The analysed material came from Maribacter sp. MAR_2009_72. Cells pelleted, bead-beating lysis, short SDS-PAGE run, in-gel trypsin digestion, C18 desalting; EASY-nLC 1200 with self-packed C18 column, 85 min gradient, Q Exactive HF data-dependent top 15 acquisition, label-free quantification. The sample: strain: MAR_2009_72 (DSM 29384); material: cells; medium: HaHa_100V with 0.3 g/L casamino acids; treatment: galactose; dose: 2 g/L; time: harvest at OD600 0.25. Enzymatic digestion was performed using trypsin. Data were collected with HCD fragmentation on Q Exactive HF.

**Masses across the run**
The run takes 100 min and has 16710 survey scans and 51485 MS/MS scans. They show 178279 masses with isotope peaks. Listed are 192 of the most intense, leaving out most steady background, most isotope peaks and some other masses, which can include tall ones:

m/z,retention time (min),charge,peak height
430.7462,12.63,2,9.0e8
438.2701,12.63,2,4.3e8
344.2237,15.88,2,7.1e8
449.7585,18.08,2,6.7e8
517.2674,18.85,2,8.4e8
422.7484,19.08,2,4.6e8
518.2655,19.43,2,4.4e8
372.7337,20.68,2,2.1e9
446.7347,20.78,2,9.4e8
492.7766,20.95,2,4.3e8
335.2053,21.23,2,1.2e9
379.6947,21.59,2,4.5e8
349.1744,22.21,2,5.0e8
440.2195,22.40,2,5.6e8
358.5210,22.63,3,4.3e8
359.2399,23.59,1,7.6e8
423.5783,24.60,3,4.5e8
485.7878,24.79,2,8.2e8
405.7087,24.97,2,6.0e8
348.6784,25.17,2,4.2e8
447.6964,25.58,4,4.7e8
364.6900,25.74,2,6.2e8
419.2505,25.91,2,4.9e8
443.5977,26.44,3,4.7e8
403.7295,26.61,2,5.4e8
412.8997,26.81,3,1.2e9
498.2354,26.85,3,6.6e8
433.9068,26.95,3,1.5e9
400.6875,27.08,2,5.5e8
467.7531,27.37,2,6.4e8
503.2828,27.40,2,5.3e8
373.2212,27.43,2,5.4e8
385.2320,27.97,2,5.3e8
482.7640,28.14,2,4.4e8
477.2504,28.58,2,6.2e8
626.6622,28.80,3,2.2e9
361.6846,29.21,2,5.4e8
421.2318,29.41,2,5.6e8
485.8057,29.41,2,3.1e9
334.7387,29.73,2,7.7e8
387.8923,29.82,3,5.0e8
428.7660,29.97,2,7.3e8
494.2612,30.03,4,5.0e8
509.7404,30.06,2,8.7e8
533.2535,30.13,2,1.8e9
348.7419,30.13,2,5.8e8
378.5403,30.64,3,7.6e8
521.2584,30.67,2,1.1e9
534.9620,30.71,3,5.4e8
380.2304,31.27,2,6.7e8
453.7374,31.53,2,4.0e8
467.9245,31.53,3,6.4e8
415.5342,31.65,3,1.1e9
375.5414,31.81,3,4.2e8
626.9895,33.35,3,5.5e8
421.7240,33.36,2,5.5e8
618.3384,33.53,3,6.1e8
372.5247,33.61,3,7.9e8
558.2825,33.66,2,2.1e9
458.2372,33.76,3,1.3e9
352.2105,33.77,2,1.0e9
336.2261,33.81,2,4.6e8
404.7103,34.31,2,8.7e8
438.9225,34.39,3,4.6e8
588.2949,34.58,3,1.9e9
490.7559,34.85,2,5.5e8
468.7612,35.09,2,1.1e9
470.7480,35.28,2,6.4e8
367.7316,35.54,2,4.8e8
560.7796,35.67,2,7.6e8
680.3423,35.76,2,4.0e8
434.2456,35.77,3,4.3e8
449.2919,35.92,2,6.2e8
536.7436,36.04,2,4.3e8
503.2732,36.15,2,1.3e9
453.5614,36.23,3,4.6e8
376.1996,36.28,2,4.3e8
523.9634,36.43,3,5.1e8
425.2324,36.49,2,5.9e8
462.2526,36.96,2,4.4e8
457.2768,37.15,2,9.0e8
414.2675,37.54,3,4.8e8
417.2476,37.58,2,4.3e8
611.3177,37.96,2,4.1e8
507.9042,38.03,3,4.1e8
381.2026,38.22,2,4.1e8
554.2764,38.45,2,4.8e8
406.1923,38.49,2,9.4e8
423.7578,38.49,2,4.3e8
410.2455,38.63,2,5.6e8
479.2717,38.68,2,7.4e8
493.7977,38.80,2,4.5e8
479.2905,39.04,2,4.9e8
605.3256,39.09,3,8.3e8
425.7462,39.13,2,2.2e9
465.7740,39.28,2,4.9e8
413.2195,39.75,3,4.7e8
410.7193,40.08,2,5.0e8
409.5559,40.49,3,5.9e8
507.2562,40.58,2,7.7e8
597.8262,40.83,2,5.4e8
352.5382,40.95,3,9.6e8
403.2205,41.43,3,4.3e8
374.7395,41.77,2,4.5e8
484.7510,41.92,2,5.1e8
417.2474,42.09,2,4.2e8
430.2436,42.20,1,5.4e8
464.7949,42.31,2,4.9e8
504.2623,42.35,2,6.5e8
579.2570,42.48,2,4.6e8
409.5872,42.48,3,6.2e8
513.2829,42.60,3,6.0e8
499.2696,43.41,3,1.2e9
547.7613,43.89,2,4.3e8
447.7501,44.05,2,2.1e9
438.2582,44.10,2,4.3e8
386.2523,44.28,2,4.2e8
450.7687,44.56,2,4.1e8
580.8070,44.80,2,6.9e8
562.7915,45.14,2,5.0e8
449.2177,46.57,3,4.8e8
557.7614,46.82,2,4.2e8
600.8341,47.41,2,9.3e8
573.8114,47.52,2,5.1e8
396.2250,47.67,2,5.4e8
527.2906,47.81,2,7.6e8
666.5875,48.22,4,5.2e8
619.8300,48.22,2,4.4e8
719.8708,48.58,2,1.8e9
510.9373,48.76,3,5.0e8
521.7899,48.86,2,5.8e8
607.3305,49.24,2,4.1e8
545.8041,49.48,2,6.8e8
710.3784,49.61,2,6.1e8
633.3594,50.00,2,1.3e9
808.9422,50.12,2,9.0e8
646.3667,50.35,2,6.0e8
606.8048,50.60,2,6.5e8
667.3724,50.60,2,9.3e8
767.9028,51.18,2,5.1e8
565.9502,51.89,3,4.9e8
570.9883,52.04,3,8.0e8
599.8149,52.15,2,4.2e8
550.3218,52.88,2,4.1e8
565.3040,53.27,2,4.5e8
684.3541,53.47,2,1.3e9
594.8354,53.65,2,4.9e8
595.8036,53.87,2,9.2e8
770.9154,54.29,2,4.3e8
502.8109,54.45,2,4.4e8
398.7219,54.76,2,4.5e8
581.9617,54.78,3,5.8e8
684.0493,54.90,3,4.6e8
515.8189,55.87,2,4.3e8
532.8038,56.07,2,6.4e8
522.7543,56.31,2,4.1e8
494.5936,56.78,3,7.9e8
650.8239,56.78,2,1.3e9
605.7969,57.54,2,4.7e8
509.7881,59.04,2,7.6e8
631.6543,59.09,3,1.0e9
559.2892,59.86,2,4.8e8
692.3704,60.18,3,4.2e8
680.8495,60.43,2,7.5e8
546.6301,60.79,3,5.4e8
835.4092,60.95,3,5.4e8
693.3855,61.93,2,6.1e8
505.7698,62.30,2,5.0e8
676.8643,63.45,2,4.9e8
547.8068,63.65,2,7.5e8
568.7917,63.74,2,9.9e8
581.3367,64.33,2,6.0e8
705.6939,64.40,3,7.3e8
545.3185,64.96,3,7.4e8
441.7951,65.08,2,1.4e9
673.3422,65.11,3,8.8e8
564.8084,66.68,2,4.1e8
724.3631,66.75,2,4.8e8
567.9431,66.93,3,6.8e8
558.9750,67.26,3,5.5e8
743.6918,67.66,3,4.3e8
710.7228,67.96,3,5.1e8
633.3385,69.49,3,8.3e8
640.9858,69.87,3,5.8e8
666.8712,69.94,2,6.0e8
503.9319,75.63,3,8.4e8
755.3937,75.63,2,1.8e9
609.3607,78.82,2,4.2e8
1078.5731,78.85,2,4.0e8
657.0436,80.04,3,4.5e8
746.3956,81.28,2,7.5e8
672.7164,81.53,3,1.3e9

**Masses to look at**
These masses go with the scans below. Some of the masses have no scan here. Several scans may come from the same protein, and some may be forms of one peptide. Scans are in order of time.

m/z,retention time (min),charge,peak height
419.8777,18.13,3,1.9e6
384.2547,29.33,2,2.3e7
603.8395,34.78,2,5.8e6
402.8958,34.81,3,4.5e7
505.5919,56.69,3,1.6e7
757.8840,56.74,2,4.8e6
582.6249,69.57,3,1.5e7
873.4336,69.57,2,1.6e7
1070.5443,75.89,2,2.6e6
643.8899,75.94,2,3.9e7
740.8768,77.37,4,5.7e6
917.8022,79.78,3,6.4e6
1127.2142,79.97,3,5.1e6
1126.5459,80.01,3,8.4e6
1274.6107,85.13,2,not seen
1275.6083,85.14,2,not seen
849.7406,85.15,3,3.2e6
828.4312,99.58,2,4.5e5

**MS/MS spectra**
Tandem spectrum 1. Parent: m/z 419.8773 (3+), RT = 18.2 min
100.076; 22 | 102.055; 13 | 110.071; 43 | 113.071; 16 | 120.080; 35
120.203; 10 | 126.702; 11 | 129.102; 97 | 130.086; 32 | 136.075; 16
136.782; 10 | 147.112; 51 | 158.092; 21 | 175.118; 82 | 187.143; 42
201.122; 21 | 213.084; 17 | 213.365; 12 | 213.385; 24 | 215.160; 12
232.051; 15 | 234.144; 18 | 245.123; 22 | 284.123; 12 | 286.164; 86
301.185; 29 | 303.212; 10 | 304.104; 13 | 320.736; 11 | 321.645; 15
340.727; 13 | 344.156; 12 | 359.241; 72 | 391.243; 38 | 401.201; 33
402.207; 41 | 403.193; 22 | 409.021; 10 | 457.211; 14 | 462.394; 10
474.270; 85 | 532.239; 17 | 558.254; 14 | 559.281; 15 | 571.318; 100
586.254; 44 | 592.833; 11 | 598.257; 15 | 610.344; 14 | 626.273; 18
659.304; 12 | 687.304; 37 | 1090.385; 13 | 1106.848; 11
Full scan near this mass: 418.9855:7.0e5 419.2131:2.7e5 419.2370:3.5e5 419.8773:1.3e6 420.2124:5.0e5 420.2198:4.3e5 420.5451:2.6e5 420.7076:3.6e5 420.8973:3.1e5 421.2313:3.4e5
Call: ANRDETPDAIR
Est. probability: 99%
From: DNA polymerase I (polA, A0A1H4MRN5, Maribacter dokdonensis)
Interpreted peaks: {"102.055": "immonium E", "158.092": "a2", "175.118": "y1", "284.123": "internal PDA", "286.164": "y5++", "344.156": "b6++", "359.241": "y3", "401.201": "y7++", "457.211": "b4", "474.270": "y4", "571.318": "y5", "586.254": "b5", "687.304": "b6"}

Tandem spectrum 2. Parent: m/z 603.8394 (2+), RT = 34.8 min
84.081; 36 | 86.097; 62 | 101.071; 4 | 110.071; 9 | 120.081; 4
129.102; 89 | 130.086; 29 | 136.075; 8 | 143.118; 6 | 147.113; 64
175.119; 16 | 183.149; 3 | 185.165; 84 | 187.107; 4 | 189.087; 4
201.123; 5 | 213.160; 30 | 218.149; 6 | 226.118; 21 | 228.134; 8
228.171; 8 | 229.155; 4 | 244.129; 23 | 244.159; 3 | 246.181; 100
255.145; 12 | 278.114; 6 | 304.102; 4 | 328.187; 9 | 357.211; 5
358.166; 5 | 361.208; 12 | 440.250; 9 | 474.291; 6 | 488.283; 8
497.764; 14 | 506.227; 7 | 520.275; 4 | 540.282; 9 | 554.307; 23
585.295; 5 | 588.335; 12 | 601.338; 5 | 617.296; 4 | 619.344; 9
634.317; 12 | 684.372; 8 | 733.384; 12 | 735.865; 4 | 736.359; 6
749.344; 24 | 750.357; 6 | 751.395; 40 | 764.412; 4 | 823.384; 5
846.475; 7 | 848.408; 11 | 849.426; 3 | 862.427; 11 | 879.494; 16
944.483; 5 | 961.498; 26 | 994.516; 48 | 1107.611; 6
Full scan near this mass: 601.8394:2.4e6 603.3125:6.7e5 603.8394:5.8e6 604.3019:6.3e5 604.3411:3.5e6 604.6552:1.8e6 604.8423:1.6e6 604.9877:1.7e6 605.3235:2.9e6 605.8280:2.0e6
Call: VLDKYNIDVK
Est. probability: 99%
From: DNA polymerase I (polA, A0A1H4MRN5, Maribacter dokdonensis)
Interpreted peaks: {"84.081": "immonium K-NH3", "86.097": "immonium L/I", "129.102": "y1-H2O", "130.086": "y1-NH3", "136.075": "immonium Y", "147.113": "y1", "185.165": "a2", "213.160": "b2", "228.134": "internal NI", "228.171": "y2-H2O", "229.155": "y2-NH3", "244.129": "internal DK", "246.181": "y2", "278.114": "internal YN", "328.187": "b3", "357.211": "internal LDK", "361.208": "y3", "440.250": "y7++", "474.291": "y4", "497.764": "y8++", "506.227": "internal YNID", "520.275": "internal LDKY", "554.307": "y9++", "588.335": "y5", "601.338": "b5-H2O", "619.344": "b5", "733.384": "b6", "751.395": "y6", "846.475": "b7", "879.494": "y7", "961.498": "b8", "994.516": "y8", "1107.611": "y9"}

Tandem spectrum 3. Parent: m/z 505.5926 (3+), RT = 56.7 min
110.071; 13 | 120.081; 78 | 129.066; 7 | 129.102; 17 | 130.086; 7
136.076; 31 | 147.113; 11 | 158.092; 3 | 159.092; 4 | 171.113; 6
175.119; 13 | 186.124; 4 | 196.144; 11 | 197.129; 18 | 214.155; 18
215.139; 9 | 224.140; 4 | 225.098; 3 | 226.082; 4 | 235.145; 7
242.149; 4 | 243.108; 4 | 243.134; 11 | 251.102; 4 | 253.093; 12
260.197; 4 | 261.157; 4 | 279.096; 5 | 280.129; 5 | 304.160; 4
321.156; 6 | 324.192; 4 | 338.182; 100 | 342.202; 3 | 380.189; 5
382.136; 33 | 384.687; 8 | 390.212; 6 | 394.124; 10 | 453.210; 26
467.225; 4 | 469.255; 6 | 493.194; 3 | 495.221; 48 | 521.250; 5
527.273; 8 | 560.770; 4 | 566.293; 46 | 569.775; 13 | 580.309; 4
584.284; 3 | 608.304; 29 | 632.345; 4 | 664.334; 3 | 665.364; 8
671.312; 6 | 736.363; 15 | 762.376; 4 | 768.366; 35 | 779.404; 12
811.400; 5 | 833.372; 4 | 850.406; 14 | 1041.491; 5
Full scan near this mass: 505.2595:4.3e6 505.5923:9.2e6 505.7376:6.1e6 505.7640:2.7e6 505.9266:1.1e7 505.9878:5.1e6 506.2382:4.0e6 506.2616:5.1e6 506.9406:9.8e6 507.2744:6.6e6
Call: DHEIIQNVLDYR
Est. probability: 99%
From: a variant or close relative of DNA polymerase I (polA, A0A1H4MRN5, Maribacter dokdonensis)
Interpreted peaks: {"110.071": "immonium H", "136.076": "immonium Y", "158.092": "y1-NH3", "175.119": "y1", "215.139": "internal EI-CO", "225.098": "a2", "243.108": "internal QN", "243.134": "internal EI", "251.102": "internal DY-CO", "253.093": "b2", "279.096": "internal DY", "321.156": "y2-NH3", "338.182": "y2", "382.136": "b3", "453.210": "y3", "467.225": "a4", "495.221": "b4", "566.293": "y4", "580.309": "a5", "608.304": "b5", "665.364": "y5", "736.363": "b6", "762.376": "y6-NH3", "779.404": "y6", "833.372": "b7-NH3", "850.406": "b7"}
Looks chimeric with: QIPSDFFR (2+), giving b2 242.149, y3 469.255, y4 584.284, y5 671.312, y6 768.366

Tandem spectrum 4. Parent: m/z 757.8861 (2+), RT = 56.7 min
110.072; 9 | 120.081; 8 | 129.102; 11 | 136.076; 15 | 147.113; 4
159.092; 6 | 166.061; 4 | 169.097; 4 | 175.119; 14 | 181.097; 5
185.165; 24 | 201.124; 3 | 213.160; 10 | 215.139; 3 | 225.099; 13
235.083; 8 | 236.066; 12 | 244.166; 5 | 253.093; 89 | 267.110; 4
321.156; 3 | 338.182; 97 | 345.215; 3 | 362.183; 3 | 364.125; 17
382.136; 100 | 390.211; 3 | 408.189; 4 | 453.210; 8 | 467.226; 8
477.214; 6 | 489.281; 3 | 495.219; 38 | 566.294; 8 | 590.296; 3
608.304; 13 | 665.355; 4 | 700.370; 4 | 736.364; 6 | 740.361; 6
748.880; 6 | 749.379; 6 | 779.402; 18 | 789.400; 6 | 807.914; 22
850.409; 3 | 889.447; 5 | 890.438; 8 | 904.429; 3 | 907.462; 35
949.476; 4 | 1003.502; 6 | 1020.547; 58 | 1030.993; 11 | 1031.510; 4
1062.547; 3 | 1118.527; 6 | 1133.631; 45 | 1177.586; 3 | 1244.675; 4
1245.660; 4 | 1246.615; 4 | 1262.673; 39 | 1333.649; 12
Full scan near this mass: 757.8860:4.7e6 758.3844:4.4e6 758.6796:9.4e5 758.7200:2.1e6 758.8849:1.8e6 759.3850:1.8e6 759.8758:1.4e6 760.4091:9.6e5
The same neutral mass as scan 3, in a different charge state and at about the same time. Recurring here: that scan's b5, b6, b7, y1, y2, y3, y4 and y6.
Call: DHEIIQNVLDYR
Est. probability: 99%
From: a variant or close relative of DNA polymerase I (polA, A0A1H4MRN5, Maribacter dokdonensis)
Interpreted peaks: {"110.072": "immonium H", "136.076": "immonium Y", "175.119": "y1", "225.099": "a2", "235.083": "b2-H2O", "253.093": "b2", "267.110": "internal HE", "321.156": "y2-NH3", "338.182": "y2", "364.125": "b3-H2O", "382.136": "b3", "453.210": "y3", "467.226": "a4", "477.214": "b4-H2O", "495.219": "b4", "566.294": "y4", "590.296": "b5-H2O", "608.304": "b5", "700.370": "y11++", "736.364": "b6", "748.880": "p-H2O++", "749.379": "p-H2O++ isotope", "779.402": "y6", "850.409": "b7", "889.447": "y7-H2O", "890.438": "y7-NH3", "907.462": "y7", "949.476": "b8", "1020.547": "y8", "1133.631": "y9", "1177.586": "b10", "1262.673": "y10"}
Looks chimeric with: VITTEDPAISKDVDNWVTNR (3+), giving b2 213.160, y3 390.211, y4 489.281, y6 789.400, y7 904.429, y8 1003.502, y9 1118.527, y10 1246.615, y11 1333.649

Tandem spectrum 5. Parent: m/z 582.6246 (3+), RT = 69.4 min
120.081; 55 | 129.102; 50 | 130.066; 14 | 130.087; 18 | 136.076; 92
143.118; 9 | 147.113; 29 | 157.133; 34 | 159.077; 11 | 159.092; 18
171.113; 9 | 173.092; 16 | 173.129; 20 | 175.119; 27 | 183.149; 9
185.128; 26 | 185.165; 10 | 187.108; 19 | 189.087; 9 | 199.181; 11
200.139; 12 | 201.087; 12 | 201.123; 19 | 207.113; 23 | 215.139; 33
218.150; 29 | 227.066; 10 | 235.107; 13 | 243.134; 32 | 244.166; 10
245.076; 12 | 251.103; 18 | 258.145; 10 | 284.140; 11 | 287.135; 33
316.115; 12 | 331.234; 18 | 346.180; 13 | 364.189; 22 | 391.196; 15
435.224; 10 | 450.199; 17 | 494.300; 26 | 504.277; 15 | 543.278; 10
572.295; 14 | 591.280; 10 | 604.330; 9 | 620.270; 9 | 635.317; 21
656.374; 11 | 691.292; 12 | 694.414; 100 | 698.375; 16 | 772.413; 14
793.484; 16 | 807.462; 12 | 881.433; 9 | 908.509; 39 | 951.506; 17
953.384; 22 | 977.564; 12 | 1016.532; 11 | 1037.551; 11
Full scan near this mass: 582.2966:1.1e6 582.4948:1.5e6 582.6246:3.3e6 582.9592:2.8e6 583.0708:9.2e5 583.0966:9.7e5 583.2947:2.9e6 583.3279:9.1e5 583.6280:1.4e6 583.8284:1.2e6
Call: TGQYSTAEDVLSYLAK
Est. probability: 99%
From: a variant or close relative of DNA polymerase I (polA, A0A1H4MRN5, Maribacter dokdonensis)
Interpreted peaks: {"129.102": "y1-H2O", "130.087": "y1-NH3", "136.076": "immonium Y", "147.113": "y1", "159.077": "b2", "200.139": "y2-H2O", "201.123": "y2-NH3", "218.150": "y2", "287.135": "b3", "316.115": "internal AED", "331.234": "y3", "364.189": "internal LSY", "435.224": "internal SYLA", "450.199": "b4", "494.300": "y4", "620.270": "b6-H2O", "694.414": "y6", "793.484": "y7", "908.509": "y8", "953.384": "b9", "1037.551": "y9"}

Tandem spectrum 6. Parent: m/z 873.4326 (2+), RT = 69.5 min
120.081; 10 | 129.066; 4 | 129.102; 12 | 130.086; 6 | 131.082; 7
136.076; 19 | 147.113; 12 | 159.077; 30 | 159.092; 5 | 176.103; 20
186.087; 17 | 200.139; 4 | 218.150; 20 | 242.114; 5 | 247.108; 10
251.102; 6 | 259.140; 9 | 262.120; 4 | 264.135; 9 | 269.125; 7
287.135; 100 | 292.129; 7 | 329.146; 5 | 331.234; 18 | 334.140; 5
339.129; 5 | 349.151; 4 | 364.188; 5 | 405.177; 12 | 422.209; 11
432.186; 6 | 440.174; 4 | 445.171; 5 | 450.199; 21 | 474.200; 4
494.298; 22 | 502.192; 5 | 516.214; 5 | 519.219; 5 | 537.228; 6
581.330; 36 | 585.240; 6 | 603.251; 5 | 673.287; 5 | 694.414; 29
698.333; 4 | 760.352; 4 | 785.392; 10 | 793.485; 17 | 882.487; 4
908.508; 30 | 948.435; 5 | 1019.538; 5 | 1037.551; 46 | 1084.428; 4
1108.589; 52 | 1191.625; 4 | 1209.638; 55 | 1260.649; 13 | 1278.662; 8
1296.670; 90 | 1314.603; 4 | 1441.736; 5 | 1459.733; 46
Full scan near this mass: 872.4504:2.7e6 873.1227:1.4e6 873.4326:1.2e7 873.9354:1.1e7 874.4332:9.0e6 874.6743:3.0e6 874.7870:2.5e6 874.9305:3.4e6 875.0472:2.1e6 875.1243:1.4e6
The same neutral mass as scan 5, at another charge and at about the same time. Shared peaks include scan 5's y1, y2, y3, y4, y6, y7, y8 and y9.
Call: TGQYSTAEDVLSYLAK
Est. probability: 99%
From: a variant or close relative of DNA polymerase I (polA, A0A1H4MRN5, Maribacter dokdonensis)
Interpreted peaks: {"129.102": "y1-H2O", "130.086": "y1-NH3", "131.082": "a2", "136.076": "immonium Y", "147.113": "y1", "159.077": "b2", "186.087": "internal GQ", "200.139": "y2-H2O", "218.150": "y2", "251.102": "internal YS", "259.140": "a3", "264.135": "internal QY-CO", "269.125": "b3-H2O", "287.135": "b3", "292.129": "internal QY", "331.234": "y3", "349.151": "internal GQY", "364.188": "internal LSY", "432.186": "b4-H2O", "450.199": "b4", "494.298": "y4", "519.219": "b5-H2O", "537.228": "b5", "581.330": "y5", "694.414": "y6", "785.392": "y14-H2O++", "793.485": "y7", "908.508": "y8", "1019.538": "y9-H2O", "1037.551": "y9", "1108.589": "y10", "1191.625": "y11-H2O", "1209.638": "y11", "1278.662": "y12-H2O", "1296.670": "y12", "1459.733": "y13"}

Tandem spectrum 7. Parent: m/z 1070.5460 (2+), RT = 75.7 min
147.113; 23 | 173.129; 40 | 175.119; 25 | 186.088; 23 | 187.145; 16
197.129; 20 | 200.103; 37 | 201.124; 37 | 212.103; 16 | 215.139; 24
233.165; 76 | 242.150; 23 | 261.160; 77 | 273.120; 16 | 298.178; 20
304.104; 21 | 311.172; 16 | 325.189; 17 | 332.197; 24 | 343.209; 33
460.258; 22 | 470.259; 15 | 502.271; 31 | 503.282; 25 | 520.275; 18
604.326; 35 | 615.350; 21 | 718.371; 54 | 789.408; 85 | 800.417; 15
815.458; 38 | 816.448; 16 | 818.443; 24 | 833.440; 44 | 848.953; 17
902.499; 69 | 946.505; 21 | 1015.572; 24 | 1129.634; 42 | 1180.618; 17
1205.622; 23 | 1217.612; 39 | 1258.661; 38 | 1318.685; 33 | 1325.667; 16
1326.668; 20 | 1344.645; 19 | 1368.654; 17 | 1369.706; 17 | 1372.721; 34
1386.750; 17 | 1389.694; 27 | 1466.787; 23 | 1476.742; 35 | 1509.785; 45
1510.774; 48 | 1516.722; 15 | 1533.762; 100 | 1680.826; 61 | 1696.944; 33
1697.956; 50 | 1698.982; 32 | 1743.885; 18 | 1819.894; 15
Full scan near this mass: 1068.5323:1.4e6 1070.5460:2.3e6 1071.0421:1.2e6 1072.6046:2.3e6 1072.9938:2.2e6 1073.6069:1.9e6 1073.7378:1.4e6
Call: FIAQFGSMENLLANTDQLK
Est. probability: 99%
From: DNA polymerase I (polA, A0A1H4MRN5, Maribacter dokdonensis)
Interpreted peaks: {"147.113": "y1", "186.088": "internal AN", "200.103": "internal AQ", "233.165": "a2", "242.150": "internal QL", "261.160": "b2", "332.197": "b3", "460.258": "b4", "470.259": "internal ENLL", "503.282": "y4", "604.326": "y5", "718.371": "y6", "789.408": "y7", "902.499": "y8", "1015.572": "y9", "1129.634": "y10", "1258.661": "y11", "1389.694": "y12", "1476.742": "y13", "1516.722": "y14-NH3", "1533.762": "y14", "1680.826": "y15"}

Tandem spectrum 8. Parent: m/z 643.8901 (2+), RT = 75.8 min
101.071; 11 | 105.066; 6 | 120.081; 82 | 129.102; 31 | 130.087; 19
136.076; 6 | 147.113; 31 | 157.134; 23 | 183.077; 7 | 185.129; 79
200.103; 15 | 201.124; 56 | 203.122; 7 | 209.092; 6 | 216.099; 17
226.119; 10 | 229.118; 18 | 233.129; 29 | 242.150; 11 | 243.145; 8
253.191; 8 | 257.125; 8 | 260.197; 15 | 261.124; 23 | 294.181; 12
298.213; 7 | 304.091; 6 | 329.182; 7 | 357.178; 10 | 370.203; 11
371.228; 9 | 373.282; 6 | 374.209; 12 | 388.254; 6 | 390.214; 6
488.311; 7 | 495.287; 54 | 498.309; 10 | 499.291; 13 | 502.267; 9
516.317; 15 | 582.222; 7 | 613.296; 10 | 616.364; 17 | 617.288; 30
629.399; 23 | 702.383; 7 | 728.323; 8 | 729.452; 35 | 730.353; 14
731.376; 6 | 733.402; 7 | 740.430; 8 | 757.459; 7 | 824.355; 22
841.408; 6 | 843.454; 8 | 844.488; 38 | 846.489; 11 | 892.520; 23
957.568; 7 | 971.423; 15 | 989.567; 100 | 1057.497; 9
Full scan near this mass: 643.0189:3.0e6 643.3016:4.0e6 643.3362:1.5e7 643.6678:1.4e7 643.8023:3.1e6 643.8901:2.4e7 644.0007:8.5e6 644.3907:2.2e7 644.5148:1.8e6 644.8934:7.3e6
Call: IAIPYIQDILK
Est. probability: 50%
Alternative assignments: LAIPYIQDILK (confidence 50%)
The I/L forms fit the peaks equally well.
From: a variant or close relative of DNA polymerase I (polA, A0A1H4MRN5, Maribacter dokdonensis)
Interpreted peaks for the first candidate: {"101.071": "immonium Q", "129.102": "y1-H2O", "130.087": "y1-NH3", "136.076": "immonium Y", "147.113": "y1", "157.134": "a2", "185.129": "b2", "260.197": "y2", "298.213": "b3", "357.178": "internal IQD", "373.282": "y3", "374.209": "internal IPY", "488.311": "y4", "495.287": "y8++", "502.267": "internal PYIQ", "616.364": "y5", "729.452": "y6", "892.520": "y7", "989.567": "y8"}
Looks chimeric with: NKFGFDDFLSQIQQIK (3+), giving b2 243.145, y3 388.254, b3 390.214, y4 516.317, y5 629.399, y6 757.459, b7 824.355, y7 844.488, y8 957.568, b8 971.423

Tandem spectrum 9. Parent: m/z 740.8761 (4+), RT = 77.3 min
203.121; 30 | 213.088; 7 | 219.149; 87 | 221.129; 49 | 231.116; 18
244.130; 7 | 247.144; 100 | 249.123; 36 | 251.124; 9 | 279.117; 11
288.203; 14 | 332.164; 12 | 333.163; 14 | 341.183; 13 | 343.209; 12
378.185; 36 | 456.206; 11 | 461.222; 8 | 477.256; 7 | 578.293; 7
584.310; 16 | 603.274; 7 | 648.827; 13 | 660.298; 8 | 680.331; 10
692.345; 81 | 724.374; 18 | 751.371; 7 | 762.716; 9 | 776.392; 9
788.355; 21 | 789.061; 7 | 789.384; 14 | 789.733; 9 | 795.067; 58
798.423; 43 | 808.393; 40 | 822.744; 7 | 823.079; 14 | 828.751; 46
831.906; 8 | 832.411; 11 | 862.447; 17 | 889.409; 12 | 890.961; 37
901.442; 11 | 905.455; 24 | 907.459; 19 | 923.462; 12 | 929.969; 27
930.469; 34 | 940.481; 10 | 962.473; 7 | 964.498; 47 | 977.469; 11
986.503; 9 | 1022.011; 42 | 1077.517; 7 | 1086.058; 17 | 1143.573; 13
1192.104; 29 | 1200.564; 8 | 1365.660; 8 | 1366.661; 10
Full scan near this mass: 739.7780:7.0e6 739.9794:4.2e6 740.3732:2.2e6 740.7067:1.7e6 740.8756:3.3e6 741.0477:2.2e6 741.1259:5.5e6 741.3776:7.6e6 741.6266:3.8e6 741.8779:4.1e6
Call: VFMVTPDKDFGQLVSENIFMYRPAR
Est. probability: 99%
From: DNA polymerase I (polA, A0A1H4MRN5, Maribacter dokdonensis)
Interpreted peaks: {"203.121": "internal MV-CO", "213.088": "internal PD", "219.149": "a2", "231.116": "internal MV", "244.130": "internal DK", "247.144": "b2", "279.117": "internal FM", "332.164": "internal MVT", "341.183": "internal PDK", "343.209": "y3", "378.185": "b3", "456.206": "internal PDKD", "477.256": "b4", "584.310": "y9++", "603.274": "internal PDKDF", "648.827": "y10++", "660.298": "internal PDKDFG", "692.345": "y11++", "724.374": "y18+++", "762.716": "y19+++", "776.392": "y6-NH3", "795.067": "y20+++", "798.423": "y13++", "828.751": "y21+++", "862.447": "y14++", "890.961": "y15++", "901.442": "b8-NH3", "905.455": "y23+++", "923.462": "y7-NH3", "940.481": "y7", "964.498": "y16++", "1022.011": "y17++", "1086.058": "y18++", "1143.573": "y19++", "1192.104": "y20++", "1365.660": "b12", "1366.661": "y11-NH3"}

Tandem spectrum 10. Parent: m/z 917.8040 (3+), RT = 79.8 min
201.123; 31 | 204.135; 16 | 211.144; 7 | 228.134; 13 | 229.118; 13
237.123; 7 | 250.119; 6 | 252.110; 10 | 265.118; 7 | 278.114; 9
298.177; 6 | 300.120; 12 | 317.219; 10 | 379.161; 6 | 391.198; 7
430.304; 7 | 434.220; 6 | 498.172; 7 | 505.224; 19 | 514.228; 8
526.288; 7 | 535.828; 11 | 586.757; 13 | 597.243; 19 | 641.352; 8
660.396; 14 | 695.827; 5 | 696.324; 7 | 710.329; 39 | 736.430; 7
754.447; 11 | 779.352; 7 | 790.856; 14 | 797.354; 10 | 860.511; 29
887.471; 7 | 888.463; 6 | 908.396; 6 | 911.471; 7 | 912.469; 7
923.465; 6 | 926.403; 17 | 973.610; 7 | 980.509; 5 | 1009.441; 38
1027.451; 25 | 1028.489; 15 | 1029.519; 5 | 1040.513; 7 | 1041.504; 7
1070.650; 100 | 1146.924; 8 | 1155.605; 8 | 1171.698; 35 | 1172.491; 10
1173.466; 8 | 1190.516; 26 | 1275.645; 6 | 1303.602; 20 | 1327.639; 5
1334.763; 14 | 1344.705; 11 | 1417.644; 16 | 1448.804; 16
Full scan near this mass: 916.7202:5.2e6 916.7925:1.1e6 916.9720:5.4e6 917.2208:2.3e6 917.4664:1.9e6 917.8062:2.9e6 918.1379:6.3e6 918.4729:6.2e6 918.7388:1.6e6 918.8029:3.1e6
Call: HNMDVLSETYLNYTPISITELIGK
Est. probability: 99%
From: a variant or close relative of DNA polymerase I (polA, A0A1H4MRN5, Maribacter dokdonensis)
Interpreted peaks: {"201.123": "internal LS", "204.135": "y2", "211.144": "internal PI", "228.134": "internal LN", "237.123": "internal TY-CO", "250.119": "internal NY-CO", "252.110": "b2", "265.118": "internal TY", "278.114": "internal NY", "298.177": "internal PIS", "317.219": "y3", "379.161": "internal NYT", "391.198": "internal YLN", "430.304": "y4", "498.172": "b4", "505.224": "b9-H2O++", "514.228": "b9++", "535.828": "y10++", "586.757": "b10-H2O++", "597.243": "b5", "641.352": "internal PISITE", "660.396": "y6", "710.329": "b6", "779.352": "b7-H2O", "790.856": "b13++", "797.354": "b7", "860.511": "y8", "908.396": "b8-H2O", "926.403": "b8", "1009.441": "b9-H2O", "1027.451": "b9", "1070.650": "y10", "1171.698": "y11", "1190.516": "b10", "1303.602": "b11", "1334.763": "y12", "1417.644": "b12", "1448.804": "y13"}

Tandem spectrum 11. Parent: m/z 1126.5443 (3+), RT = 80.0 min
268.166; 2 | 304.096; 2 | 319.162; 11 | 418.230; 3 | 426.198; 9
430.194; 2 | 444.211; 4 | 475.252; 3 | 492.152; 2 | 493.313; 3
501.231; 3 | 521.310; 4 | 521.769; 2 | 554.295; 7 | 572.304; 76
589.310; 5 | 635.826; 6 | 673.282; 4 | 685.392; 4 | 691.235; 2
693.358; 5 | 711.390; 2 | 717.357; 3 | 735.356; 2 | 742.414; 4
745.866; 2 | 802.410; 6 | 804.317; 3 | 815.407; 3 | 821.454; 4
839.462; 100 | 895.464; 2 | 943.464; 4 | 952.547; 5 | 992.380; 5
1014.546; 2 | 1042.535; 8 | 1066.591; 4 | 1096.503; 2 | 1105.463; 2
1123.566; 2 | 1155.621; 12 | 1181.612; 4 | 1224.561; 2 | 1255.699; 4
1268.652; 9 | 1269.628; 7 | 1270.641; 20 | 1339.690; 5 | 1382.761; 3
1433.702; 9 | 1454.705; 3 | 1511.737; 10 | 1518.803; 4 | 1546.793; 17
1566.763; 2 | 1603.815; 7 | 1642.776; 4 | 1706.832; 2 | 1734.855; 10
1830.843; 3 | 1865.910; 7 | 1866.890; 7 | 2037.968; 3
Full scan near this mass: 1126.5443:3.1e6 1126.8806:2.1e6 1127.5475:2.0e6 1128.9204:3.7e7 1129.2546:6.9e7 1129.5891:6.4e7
Call: FGVERPEQVIDYLGMMGDASDNIPGLPGVGDK with an M+1 precursor
Est. probability: 99%
From: DNA polymerase I (polA, A0A1H4MRN5, Maribacter dokdonensis)
Interpreted peaks: {"268.166": "internal IPG", "304.096": "internal MGD", "319.162": "y3", "418.230": "y4", "426.198": "internal PGVGD", "430.194": "internal SDNI", "475.252": "y5", "521.310": "internal PGLPGV", "521.769": "b9++", "554.295": "y6-H2O", "572.304": "y6", "589.310": "b5", "635.826": "b11++", "685.392": "y7", "717.357": "b12++", "742.414": "y8", "802.410": "b14++", "815.407": "b7", "821.454": "y9-H2O", "839.462": "y9", "943.464": "b8", "952.547": "y10", "1042.535": "b9", "1066.591": "y11", "1155.621": "b10", "1181.612": "y12", "1268.652": "y13", "1270.641": "b11", "1339.690": "y14", "1433.702": "b12", "1454.705": "y15", "1511.737": "y16", "1518.803": "a13", "1546.793": "b13", "1603.815": "b14", "1642.776": "y17", "1734.855": "b15", "1830.843": "y19", "1865.910": "b16"}

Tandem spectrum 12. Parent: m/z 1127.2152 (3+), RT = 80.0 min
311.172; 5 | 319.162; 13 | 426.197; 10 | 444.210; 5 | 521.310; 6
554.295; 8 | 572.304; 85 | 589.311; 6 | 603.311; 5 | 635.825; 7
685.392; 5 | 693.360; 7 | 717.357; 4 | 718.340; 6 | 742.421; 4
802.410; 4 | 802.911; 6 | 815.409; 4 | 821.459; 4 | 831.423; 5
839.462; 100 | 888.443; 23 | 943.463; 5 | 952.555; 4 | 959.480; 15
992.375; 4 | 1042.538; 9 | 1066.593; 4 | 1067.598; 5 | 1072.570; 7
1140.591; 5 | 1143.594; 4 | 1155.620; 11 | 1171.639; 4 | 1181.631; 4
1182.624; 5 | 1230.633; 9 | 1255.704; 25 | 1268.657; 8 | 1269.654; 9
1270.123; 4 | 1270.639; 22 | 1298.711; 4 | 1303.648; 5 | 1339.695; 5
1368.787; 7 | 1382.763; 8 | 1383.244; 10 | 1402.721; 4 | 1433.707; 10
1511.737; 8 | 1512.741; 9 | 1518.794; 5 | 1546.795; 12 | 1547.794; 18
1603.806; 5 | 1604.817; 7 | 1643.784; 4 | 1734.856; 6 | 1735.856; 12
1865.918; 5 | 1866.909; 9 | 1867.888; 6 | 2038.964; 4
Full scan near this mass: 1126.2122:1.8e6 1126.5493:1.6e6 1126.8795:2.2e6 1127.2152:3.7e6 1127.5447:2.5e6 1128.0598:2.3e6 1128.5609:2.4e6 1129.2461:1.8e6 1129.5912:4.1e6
Call: FGVERPEQVIDYLGMMGDASDNIPGLPGVGDK with an M+3 precursor
Est. probability: 99%
From: DNA polymerase I (polA, A0A1H4MRN5, Maribacter dokdonensis)
Interpreted peaks: {"311.172": "internal PGVG", "319.162": "y3", "426.197": "internal PGVGD", "521.310": "internal PGLPGV", "554.295": "y6-H2O", "572.304": "y6", "589.311": "b5", "635.825": "b11++", "685.392": "y7", "717.357": "b12++", "742.421": "y8", "802.410": "b14++", "802.911": "b14++ isotope", "815.409": "b7", "821.459": "y9-H2O", "839.462": "y9", "943.463": "b8", "952.555": "y10", "1042.538": "b9", "1066.593": "y11", "1067.598": "y11 isotope", "1155.620": "b10", "1181.631": "y12", "1182.624": "y12 isotope", "1268.657": "y13", "1269.654": "y13 isotope", "1270.639": "b11", "1339.695": "y14", "1433.707": "b12", "1511.737": "y16", "1512.741": "y16 isotope", "1518.794": "a13", "1546.795": "b13", "1547.794": "b13 isotope", "1603.806": "b14", "1604.817": "b14 isotope", "1734.856": "b15", "1735.856": "b15 isotope", "1865.918": "b16", "1866.909": "b16 isotope"}

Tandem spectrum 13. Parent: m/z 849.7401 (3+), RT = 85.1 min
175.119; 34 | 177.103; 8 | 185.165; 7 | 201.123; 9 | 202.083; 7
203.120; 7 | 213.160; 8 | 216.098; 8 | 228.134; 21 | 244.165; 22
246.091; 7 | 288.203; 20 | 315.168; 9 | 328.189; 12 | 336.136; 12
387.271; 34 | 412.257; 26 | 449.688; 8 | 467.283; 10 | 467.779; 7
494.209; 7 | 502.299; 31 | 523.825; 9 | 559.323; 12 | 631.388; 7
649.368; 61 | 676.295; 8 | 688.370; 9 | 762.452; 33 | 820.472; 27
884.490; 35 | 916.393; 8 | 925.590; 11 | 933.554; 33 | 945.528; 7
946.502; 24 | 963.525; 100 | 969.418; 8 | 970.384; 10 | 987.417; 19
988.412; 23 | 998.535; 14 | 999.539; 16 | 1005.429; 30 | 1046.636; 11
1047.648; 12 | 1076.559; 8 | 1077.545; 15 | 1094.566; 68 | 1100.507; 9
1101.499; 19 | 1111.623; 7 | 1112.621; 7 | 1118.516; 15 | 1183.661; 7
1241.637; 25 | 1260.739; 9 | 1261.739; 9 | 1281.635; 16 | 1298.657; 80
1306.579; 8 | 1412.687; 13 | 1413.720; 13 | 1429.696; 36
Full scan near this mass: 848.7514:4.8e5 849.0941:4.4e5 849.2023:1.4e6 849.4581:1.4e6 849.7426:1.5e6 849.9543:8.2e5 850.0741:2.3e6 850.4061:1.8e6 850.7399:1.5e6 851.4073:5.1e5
Call: INSQGMDTSAIMGFMNSLFDVIR
Est. probability: 99%
From: DNA polymerase I (polA, A0A1H4MRN5, Maribacter dokdonensis)
Interpreted peaks: {"175.119": "y1", "185.165": "internal VI-CO", "201.123": "internal SL", "202.083": "internal NS", "213.160": "internal VI", "216.098": "internal SQ", "228.134": "b2", "246.091": "internal MN", "288.203": "y2", "315.168": "b3", "328.189": "internal DVI", "336.136": "internal MGF", "387.271": "y3", "502.299": "y4", "649.368": "y5", "762.452": "y6", "946.502": "y8-NH3", "963.525": "y8", "987.417": "b10-H2O", "988.412": "b10-NH3", "1005.429": "b10", "1076.559": "y9-H2O", "1077.545": "y9-NH3", "1094.566": "y9", "1100.507": "b11-H2O", "1101.499": "b11-NH3", "1118.516": "b11", "1241.637": "y10", "1281.635": "y11-NH3", "1298.657": "y11", "1306.579": "b13", "1429.696": "y12"}

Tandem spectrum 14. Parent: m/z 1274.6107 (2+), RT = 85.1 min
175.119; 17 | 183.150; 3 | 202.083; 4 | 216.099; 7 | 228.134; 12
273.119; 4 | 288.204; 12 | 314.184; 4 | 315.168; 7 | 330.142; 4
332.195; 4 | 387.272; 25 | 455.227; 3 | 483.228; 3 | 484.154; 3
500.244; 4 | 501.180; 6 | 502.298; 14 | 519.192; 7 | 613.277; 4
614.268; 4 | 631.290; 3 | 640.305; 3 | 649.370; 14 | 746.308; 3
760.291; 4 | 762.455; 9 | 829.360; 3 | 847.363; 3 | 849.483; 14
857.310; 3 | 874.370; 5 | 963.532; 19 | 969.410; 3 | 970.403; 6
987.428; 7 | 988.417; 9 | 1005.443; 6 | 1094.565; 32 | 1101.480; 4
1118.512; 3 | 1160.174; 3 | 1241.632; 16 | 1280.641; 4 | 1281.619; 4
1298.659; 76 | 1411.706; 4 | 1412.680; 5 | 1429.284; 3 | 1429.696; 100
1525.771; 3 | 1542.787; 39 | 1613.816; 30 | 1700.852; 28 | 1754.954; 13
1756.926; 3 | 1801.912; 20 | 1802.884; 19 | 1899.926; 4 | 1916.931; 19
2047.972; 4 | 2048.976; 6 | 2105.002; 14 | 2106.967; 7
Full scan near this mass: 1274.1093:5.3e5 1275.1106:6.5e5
Call: INSQGMDTSAIMGFMNSLFDVIR with an M+1 precursor
Est. probability: 99%
From: DNA polymerase I (polA, A0A1H4MRN5, Maribacter dokdonensis)
Interpreted peaks: {"175.119": "y1", "202.083": "internal NS", "216.099": "internal SQ", "228.134": "b2", "273.119": "internal SQG", "288.204": "y2", "315.168": "b3", "330.142": "internal NSQ", "387.272": "y3", "483.228": "b5-NH3", "500.244": "b5", "502.298": "y4", "613.277": "b6-H2O", "614.268": "b6-NH3", "631.290": "b6", "649.370": "y5", "746.308": "b7", "762.455": "y6", "829.360": "b8-H2O", "847.363": "b8", "849.483": "y7", "963.532": "y8", "987.428": "b10-H2O", "988.417": "b10-NH3", "1005.443": "b10", "1094.565": "y9", "1101.480": "b11-NH3", "1118.512": "b11", "1241.632": "y10", "1280.641": "y11-H2O", "1281.619": "y11-NH3", "1298.659": "y11", "1411.706": "y12-H2O", "1412.680": "y12-NH3", "1429.696": "y12", "1525.771": "y13-NH3", "1542.787": "y13", "1613.816": "y14", "1700.852": "y15", "1801.912": "y16", "1899.926": "y17-NH3", "1916.931": "y17", "2047.972": "y18", "2048.976": "y18 isotope", "2105.002": "y19"}

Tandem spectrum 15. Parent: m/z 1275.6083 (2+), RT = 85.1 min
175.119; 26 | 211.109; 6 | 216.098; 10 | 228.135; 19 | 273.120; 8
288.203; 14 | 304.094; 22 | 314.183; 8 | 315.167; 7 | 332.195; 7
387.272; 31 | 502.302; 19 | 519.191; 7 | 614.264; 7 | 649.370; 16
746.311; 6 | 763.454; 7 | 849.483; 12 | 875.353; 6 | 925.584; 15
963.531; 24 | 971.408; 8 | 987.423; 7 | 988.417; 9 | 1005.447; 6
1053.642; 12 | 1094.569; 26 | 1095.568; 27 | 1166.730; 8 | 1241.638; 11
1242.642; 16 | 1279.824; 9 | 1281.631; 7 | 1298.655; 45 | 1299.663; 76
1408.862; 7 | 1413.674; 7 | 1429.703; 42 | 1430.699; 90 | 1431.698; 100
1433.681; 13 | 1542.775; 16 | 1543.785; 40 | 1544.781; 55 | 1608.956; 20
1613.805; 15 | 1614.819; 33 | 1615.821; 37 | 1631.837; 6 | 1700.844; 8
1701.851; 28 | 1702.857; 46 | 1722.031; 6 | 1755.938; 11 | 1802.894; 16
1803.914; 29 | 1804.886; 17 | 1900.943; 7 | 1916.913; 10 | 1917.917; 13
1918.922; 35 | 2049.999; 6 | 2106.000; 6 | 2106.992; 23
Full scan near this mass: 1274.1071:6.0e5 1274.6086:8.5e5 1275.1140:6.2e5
Call: INSQGMDTSAIMGFMNSLFDVIR with an M+3 precursor
Est. probability: 99%
From: DNA polymerase I (polA, A0A1H4MRN5, Maribacter dokdonensis)
Interpreted peaks: {"175.119": "y1", "211.109": "b2-NH3", "228.135": "b2", "273.120": "internal SQG", "288.203": "y2", "304.094": "internal GMD", "315.167": "b3", "387.272": "y3", "502.302": "y4", "614.264": "b6-NH3", "649.370": "y5", "746.311": "b7", "849.483": "y7", "963.531": "y8", "987.423": "b10-H2O", "988.417": "b10-NH3", "1005.447": "b10", "1094.569": "y9", "1095.568": "y9 isotope", "1241.638": "y10", "1242.642": "y10 isotope", "1281.631": "y11-NH3", "1298.655": "y11", "1299.663": "y11 isotope", "1429.703": "y12", "1430.699": "y12 isotope", "1431.698": "y12 2nd isotope", "1542.775": "y13", "1543.785": "y13 isotope", "1544.781": "y13 2nd isotope", "1613.805": "y14", "1614.819": "y14 isotope", "1615.821": "y14 2nd isotope", "1700.844": "y15", "1701.851": "y15 isotope", "1702.857": "y15 2nd isotope", "1916.913": "y17", "1917.917": "y17 isotope", "1918.922": "y17 2nd isotope"}

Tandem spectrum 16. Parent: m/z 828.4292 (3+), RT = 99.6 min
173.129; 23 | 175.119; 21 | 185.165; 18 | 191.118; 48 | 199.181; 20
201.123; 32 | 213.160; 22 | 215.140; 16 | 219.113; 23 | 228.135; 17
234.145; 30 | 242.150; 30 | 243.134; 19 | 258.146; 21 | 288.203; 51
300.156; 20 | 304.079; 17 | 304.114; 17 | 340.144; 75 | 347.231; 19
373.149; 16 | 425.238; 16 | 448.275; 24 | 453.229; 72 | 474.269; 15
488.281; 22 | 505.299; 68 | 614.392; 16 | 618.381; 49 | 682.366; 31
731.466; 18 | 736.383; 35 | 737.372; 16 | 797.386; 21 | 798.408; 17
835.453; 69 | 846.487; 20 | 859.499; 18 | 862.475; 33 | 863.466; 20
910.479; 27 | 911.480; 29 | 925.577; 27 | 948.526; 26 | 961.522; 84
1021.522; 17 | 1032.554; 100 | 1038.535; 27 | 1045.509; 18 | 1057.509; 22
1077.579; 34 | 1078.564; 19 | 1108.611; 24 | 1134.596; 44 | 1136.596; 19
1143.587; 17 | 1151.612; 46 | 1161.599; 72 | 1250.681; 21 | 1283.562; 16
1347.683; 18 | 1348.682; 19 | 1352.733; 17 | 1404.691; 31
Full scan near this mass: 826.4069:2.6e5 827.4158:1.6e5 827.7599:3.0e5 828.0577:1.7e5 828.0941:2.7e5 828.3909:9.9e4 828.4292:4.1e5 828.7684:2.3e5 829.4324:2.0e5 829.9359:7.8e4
Call: AMHIPSVVLEGWEADDIIGTLSK with an M+2 precursor
Est. probability: 99%
From: a variant or close relative of DNA polymerase I (polA, A0A1H4MRN5, Maribacter dokdonensis)
Interpreted peaks: {"173.129": "internal LS-CO", "185.165": "internal VL-CO", "201.123": "internal LS", "213.160": "internal VL", "215.140": "internal TL", "234.145": "y2", "243.134": "internal LE", "300.156": "internal LEG", "340.144": "b3", "347.231": "y3", "373.149": "internal EGW", "448.275": "y4", "453.229": "b4", "505.299": "y5", "618.381": "y6", "731.466": "y7", "736.383": "b7", "835.453": "b8", "846.487": "y8", "948.526": "b9", "961.522": "y9", "1032.554": "y10", "1077.579": "b10", "1134.596": "b11", "1143.587": "y11-H2O", "1161.599": "y11", "1347.683": "y12", "1348.682": "y12 isotope", "1404.691": "y13"}

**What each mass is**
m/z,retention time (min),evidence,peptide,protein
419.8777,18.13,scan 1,ANRDETPDAIR,polA
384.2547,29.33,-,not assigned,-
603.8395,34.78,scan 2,VLDKYNIDVK,polA
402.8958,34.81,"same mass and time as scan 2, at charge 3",VLDKYNIDVK,polA
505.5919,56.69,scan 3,DHEIIQNVLDYR,a variant or close relative of polA
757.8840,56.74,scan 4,DHEIIQNVLDYR,a variant or close relative of polA
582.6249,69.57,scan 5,TGQYSTAEDVLSYLAK,a variant or close relative of polA
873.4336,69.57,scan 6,TGQYSTAEDVLSYLAK,a variant or close relative of polA
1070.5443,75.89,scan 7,FIAQFGSMENLLANTDQLK,polA
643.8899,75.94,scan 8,IAIPYIQDILK (I or L uncertain),a variant or close relative of polA
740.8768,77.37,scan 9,VFMVTPDKDFGQLVSENIFMYRPAR,polA
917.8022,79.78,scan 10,HNMDVLSETYLNYTPISITELIGK,a variant or close relative of polA
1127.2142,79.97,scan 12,FGVERPEQVIDYLGMMGDASDNIPGLPGVGDK with an M+3 precursor,polA
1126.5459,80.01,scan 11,FGVERPEQVIDYLGMMGDASDNIPGLPGVGDK with an M+1 precursor,polA
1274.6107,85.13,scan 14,INSQGMDTSAIMGFMNSLFDVIR with an M+1 precursor,polA
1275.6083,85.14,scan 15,INSQGMDTSAIMGFMNSLFDVIR with an M+3 precursor,polA
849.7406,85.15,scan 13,INSQGMDTSAIMGFMNSLFDVIR,polA
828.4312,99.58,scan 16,AMHIPSVVLEGWEADDIIGTLSK with an M+2 precursor,a variant or close relative of polA

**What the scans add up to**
- Scans 1, 2, 3, 4, 5, 6, 7, 8, 9, 10, 11, 12, 13, 14, 15 and 16: 11 peptides of DNA polymerase I (polA, A0A1H4MRN5, Maribacter dokdonensis) or of its close relatives.